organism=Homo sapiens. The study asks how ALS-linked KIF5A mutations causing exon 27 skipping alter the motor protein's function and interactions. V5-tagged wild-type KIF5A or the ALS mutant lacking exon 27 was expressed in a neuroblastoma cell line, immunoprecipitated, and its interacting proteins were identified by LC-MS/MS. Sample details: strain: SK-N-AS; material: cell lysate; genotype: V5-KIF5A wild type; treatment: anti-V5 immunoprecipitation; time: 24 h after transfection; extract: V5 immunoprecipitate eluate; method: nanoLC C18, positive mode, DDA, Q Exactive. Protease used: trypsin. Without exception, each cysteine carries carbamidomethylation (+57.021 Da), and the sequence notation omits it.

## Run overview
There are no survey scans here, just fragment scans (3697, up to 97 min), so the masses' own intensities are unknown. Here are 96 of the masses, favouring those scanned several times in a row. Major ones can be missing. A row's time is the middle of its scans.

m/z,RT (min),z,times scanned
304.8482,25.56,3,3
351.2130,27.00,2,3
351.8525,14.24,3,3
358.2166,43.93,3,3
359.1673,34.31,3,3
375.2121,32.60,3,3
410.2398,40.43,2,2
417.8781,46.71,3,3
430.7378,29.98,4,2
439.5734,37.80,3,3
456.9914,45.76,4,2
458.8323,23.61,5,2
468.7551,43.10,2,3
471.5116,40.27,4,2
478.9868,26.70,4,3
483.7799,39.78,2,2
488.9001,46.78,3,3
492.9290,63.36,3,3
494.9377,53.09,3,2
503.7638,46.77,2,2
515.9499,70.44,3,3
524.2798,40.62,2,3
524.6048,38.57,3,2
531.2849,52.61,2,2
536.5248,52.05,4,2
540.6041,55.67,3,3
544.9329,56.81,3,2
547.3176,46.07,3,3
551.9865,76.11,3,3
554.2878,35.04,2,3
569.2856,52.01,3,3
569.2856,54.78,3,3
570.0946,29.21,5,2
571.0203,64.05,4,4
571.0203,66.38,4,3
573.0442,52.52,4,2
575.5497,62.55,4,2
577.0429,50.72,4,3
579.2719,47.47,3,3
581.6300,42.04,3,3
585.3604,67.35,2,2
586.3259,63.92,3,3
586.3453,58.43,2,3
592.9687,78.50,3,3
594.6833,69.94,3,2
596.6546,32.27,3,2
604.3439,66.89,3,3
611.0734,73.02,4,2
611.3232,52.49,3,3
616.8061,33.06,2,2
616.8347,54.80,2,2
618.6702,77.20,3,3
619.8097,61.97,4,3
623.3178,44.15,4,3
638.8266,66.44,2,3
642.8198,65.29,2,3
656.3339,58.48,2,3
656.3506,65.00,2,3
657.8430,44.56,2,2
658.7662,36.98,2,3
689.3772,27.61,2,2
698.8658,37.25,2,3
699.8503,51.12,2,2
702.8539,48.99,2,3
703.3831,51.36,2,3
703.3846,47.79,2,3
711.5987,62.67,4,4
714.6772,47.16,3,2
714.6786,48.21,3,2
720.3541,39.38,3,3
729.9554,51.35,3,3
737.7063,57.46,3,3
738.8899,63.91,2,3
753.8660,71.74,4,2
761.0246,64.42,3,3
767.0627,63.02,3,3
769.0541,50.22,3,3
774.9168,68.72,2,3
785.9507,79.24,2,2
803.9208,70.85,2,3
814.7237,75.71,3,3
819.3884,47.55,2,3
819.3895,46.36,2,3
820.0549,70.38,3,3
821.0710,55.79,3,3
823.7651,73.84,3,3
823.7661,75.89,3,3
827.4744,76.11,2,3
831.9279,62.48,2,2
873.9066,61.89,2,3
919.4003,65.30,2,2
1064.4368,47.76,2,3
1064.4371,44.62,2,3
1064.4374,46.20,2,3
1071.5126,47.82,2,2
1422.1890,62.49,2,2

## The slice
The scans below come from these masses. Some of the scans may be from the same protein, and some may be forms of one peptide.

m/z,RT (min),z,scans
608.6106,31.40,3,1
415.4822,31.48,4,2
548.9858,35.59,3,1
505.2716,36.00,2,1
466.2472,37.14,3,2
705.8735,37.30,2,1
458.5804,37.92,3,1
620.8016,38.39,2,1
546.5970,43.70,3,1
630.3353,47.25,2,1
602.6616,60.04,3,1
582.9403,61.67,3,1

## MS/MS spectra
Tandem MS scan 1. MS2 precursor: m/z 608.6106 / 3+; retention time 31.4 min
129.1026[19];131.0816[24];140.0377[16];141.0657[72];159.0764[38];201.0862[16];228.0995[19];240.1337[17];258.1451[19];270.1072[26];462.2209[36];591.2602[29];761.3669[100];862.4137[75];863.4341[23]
Ranked matches:
#1 GTEASSGTEAATGLEGEEK	90%
Source protein: pre-rRNA 2'-O-ribose RNA methyltransferase FTSJ3 (FTSJ3, Q8IY81)
Peak labels: y1-H2O+ (129.1026); a2+ (131.0816); b2-H2O+ (141.0657); b2+ (159.0764); internal EA (201.0862); y2-H2O+ (258.1451); b3-H2O+ (270.1072); y4+ (462.2209); y5+ (591.2602); y7+ (761.3669); y8+ (862.4137)

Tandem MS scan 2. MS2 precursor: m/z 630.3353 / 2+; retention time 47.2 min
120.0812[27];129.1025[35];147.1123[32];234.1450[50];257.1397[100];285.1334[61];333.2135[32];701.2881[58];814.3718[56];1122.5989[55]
Ranked matches:
#1 HFEATDILVSK	99%
Source protein: Eukaryotic translation initiation factor 5B (EIF5B, O60841)
Peak labels: F immonium (120.0812); y1-H2O+ (129.1025); y1+ (147.1123); y2+ (234.1450); a2+ (257.1397); b2+ (285.1334); y3+ (333.2135); b6+ (701.2881); b7+ (814.3718); y10+ (1122.5989)

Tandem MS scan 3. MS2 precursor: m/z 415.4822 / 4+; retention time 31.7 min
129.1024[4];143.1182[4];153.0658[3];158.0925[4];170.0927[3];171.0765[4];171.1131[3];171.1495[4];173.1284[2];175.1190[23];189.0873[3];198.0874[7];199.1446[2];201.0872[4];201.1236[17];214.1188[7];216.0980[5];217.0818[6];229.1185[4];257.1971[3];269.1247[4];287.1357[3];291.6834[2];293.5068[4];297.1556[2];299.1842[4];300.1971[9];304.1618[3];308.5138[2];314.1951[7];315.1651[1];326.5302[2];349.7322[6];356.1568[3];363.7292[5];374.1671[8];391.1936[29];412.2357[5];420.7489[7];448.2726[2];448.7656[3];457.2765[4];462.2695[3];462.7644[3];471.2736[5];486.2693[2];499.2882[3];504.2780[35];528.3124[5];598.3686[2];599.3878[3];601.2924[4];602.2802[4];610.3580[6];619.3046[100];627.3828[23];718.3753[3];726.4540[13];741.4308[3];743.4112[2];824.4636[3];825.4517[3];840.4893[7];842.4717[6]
Ranked matches:
#1 KKAEAVVNTVDISER	99%
Source protein: pre-rRNA 2'-O-ribose RNA methyltransferase FTSJ3 (FTSJ3, Q8IY81)
Peak labels: b2++ (129.1024); internal AV-CO (143.1182); y1-NH3+ (158.0925); internal AV (171.1131); internal VV-CO (171.1495); internal TV-CO (173.1284); y1+ (175.1190); internal SE-CO (189.0873); internal NT-H2O (198.0874); internal VV (199.1446); internal AE (201.0872); internal TV (201.1236); internal VN (214.1188); internal NT (216.0980); internal SE (217.0818); internal DI (229.1185); b2+ (257.1971); y2-NH3+ (287.1357); internal VNT-H2O (297.1556); y2+ (304.1618); b6++ (314.1951); internal VNT (315.1651); b7++ (363.7292); y3-NH3+ (374.1671); y3+ (391.1936); b8-NH3++ (412.2357); b8++ (420.7489); b4+ (457.2765); b9-H2O++ (462.2695); b9-NH3++ (462.7644); b9++ (471.2736); y4-H2O+ (486.2693); y4+ (504.2780); b5+ (528.3124); a6+ (599.3878); y5-H2O+ (601.2924); y5-NH3+ (602.2802); b6-NH3+ (610.3580); y5+ (619.3046); b6+ (627.3828); y6+ (718.3753); b7+ (726.4540); b8+ (840.4893)

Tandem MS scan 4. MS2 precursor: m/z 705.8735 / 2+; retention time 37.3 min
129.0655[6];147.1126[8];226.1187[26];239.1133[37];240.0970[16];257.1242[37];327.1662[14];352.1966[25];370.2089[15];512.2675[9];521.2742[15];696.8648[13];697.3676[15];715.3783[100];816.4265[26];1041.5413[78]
Ranked matches:
#1 QQLQLM[Oxidation]QSKYK	90%
Source protein: Epithelial-stromal interaction protein 1 (EPSTI1, Q96J88)
Peak labels: y1+ (147.1126); b2-H2O+ (239.1133); b2-NH3+ (240.0970); b2+ (257.1242); b3-H2O+ (352.1966); b3+ (370.2089); y8-H2O++ (512.2675); y8++ (521.2742); p-H2O++ (696.8648); p-NH3++ (697.3676); y8+ (1041.5413)

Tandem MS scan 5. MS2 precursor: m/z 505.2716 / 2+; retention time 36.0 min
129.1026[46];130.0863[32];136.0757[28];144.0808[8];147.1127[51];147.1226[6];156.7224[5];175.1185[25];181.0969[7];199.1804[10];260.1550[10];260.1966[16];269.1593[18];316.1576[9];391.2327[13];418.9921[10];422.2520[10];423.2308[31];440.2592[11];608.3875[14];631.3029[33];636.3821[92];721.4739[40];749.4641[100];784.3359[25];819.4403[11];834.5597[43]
Ranked matches: no reliable match

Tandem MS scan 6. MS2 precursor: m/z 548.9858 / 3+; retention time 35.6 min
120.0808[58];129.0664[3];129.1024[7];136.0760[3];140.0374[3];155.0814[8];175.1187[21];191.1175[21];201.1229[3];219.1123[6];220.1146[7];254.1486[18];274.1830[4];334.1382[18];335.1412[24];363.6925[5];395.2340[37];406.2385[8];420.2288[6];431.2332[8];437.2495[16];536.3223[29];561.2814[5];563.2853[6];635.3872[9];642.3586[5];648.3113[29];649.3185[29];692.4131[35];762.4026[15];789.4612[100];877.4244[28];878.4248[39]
Ranked matches:
#1 KKQEQLTPGVVYVR	99%
Source protein: MKI67 FHA domain-interacting nucleolar phosphoprotein (NIFK, Q9BYG3)
Peak labels: b2++ (129.1024); Y immonium (136.0760); internal PG (155.0814); y1+ (175.1187); internal PGV (254.1486); y2+ (274.1830); y7++ (395.2340); y3-NH3+ (420.2288); y3+ (437.2495); y4+ (536.3223); y5+ (635.3872); b5+ (642.3586); y6+ (692.4131); y7+ (789.4612)

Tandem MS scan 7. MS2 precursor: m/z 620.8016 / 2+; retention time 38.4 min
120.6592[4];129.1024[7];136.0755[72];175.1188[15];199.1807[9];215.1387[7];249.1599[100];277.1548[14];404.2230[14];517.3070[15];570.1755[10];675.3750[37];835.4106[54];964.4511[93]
Ranked matches:
#1 YLECSALTQR	99%
Source protein: Ras-related C3 botulinum toxin substrate 1 (RAC1, P63000) (or a close relative)
Peak labels: Y immonium (136.0755); y1+ (175.1188); internal LT (215.1387); a2+ (249.1599); b2+ (277.1548); y3+ (404.2230); y4+ (517.3070); y6+ (675.3750); y7+ (835.4106); y8+ (964.4511)

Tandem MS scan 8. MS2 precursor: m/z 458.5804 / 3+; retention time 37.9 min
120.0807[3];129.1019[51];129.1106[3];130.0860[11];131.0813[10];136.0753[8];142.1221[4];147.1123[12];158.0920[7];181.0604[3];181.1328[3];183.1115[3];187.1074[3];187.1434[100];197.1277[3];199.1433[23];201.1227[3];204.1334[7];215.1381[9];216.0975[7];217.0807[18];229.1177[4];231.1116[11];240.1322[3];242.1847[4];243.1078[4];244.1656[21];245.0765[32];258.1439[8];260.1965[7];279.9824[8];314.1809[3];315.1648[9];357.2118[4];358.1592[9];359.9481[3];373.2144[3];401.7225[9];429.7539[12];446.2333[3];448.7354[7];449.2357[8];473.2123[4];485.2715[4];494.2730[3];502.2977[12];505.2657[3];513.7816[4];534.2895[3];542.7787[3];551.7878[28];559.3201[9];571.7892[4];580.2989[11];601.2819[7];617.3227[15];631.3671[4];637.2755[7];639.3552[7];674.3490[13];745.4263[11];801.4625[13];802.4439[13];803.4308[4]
Ranked matches:
#1 ETVEGLQDKLNK	40%
Source protein: CAP-Gly domain-containing linker protein 2 (CLIP2, Q9UDT6), if the peptide is right
Peak labels: y1-H2O+ (129.1019); y1-NH3+ (130.0860); y2++ (131.0813); y1+ (147.1123); y3-NH3+ (357.2118); y6++ (373.2144); y7++ (429.7539); y9-H2O++ (513.7816); y6+ (745.4263)

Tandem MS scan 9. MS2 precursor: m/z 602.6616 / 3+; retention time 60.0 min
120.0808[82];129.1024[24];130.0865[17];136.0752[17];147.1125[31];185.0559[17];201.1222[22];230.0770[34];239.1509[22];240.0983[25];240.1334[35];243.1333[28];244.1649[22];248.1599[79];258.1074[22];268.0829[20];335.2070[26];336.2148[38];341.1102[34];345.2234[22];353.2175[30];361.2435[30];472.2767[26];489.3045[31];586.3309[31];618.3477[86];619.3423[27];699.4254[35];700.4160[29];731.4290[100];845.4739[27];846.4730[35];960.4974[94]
Ranked matches:
#1 QKISFLENNLEQLTK selected as M+1	90%
Source protein: Kinesin heavy chain isoform 5A (KIF5A, Q12840) (or a close relative)
Peak labels: b2-H2O++ (120.0808); y1-H2O+ (129.1024); y1-NH3+ (130.0865); y1+ (147.1125); internal IS (201.1222); b2-H2O+ (239.1509); internal EQ-H2O (240.0983); b2-NH3+ (240.1334); internal LE (243.1333); y2+ (248.1599); internal EQ (258.1074); b3-NH3+ (353.2175); y3+ (361.2435); y4-NH3+ (472.2767); y4+ (489.3045); b5-H2O+ (586.3309); y5+ (618.3477); b6-H2O+ (699.4254); y6+ (731.4290); y7+ (845.4739); b7+ (846.4730)

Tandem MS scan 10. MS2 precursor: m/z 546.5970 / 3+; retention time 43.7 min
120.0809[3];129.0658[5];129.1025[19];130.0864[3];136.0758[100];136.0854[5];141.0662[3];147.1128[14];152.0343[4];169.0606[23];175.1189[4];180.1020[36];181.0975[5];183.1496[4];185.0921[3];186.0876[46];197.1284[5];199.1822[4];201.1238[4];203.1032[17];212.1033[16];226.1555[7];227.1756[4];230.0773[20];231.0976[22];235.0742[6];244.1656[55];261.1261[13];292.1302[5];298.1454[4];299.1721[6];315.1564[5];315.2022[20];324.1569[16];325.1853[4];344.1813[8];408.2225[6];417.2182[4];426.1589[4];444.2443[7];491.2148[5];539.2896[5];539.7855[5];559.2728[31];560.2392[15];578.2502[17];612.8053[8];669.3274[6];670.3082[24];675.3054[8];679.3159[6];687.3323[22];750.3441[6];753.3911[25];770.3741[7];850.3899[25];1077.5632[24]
Ranked matches:
#1 TEIM[Oxidation]SPLYQDEAPK	99%
Source protein: pre-rRNA 2'-O-ribose RNA methyltransferase FTSJ3 (FTSJ3, Q8IY81)
Peak labels: y1-H2O+ (129.1025); y1-NH3+ (130.0864); Y immonium (136.0758); y1+ (147.1128); internal SP (185.0921); a2+ (203.1032); y2-H2O+ (226.1555); b2+ (231.0976); internal M[Oxidation]S (235.0742); y2+ (244.1656); internal IM[Oxidation] (261.1261); internal YQ (292.1302); y3+ (315.2022); b3+ (344.1813); y4+ (444.2443); b4+ (491.2148); y5+ (559.2728); b5-H2O+ (560.2392); b5+ (578.2502); y6-H2O+ (669.3274); y6-NH3+ (670.3082); b6+ (675.3054); y6+ (687.3323); b7-H2O+ (770.3741); y7+ (850.3899)

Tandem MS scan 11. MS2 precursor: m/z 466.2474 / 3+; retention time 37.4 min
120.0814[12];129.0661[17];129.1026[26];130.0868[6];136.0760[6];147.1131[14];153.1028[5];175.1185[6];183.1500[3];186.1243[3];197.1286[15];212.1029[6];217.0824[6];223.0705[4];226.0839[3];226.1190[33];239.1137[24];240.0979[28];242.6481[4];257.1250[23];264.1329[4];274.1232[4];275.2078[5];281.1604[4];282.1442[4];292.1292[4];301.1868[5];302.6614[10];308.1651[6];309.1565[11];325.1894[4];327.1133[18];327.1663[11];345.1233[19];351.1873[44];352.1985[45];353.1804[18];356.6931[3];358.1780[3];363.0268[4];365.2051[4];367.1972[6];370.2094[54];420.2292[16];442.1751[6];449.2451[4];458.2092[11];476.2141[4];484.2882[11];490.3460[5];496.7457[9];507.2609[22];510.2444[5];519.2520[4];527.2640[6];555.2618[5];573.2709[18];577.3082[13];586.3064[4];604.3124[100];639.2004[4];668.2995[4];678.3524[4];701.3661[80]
Ranked matches:
#1 QQLPQTPPSCLK	99%
Source protein: pre-rRNA 2'-O-ribose RNA methyltransferase FTSJ3 (FTSJ3, Q8IY81)
Peak labels: y1-H2O+ (129.1026); y1-NH3+ (130.0868); y1+ (147.1131); internal PQ (226.1190); b2-H2O+ (239.1137); b2-NH3+ (240.0979); b2+ (257.1250); internal PPS-H2O (264.1329); internal CL (274.1232); internal PPS (282.1442); y5++ (302.6614); internal PQT-H2O (309.1565); internal PSC-H2O (327.1133); internal PQT (327.1663); internal PSC (345.1233); y6++ (351.1873); b3-H2O+ (352.1985); b3-NH3+ (353.1804); b3+ (370.2094); y3+ (420.2292); internal PPSC (442.1751); internal PSCL (458.2092); y4+ (507.2609); internal PPSCL (555.2618); b5-H2O+ (577.3082); y5-H2O+ (586.3064); y5+ (604.3124); b6-H2O+ (678.3524); y6+ (701.3661)

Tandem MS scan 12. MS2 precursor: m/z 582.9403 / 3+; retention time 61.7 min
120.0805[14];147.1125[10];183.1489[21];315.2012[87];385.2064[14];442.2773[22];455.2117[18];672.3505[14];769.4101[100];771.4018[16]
Ranked matches:
#1 SDDDGFEIVPIEDPAK	90%
Source protein: pre-rRNA 2'-O-ribose RNA methyltransferase FTSJ3 (FTSJ3, Q8IY81)
Peak labels: F immonium (120.0805); y1+ (147.1125); y3+ (315.2012); y7++ (385.2064); internal PIED (455.2117); y6+ (672.3505); y7+ (769.4101)

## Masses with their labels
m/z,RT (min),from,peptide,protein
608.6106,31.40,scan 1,GTEASSGTEAATGLEGEEK,FTSJ3
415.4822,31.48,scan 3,KKAEAVVNTVDISER,FTSJ3
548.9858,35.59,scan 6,KKQEQLTPGVVYVR,NIFK
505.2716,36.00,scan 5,unknown,-
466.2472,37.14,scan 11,QQLPQTPPSCLK,FTSJ3
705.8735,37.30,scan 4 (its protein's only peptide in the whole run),QQLQLM[Oxidation]QSKYK,EPSTI1 (rests on one peptide)
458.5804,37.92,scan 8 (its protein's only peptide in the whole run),ETVEGLQDKLNK (only a guess),"CLIP2, if the peptide is right (rests on one peptide)"
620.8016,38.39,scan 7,YLECSALTQR,RAC1 (or a close relative)
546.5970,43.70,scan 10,TEIM[Oxidation]SPLYQDEAPK,FTSJ3
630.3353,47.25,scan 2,HFEATDILVSK,EIF5B
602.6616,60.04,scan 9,QKISFLENNLEQLTK selected as M+1,KIF5A (or a close relative)
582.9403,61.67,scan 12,SDDDGFEIVPIEDPAK,FTSJ3

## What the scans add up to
- Scans 1, 3, 10, 11 and 12: 5 peptides of pre-rRNA 2'-O-ribose RNA methyltransferase FTSJ3 (FTSJ3, Q8IY81). These scans cover residues 568-612, 644-659 and 762-776 of its 847 residues.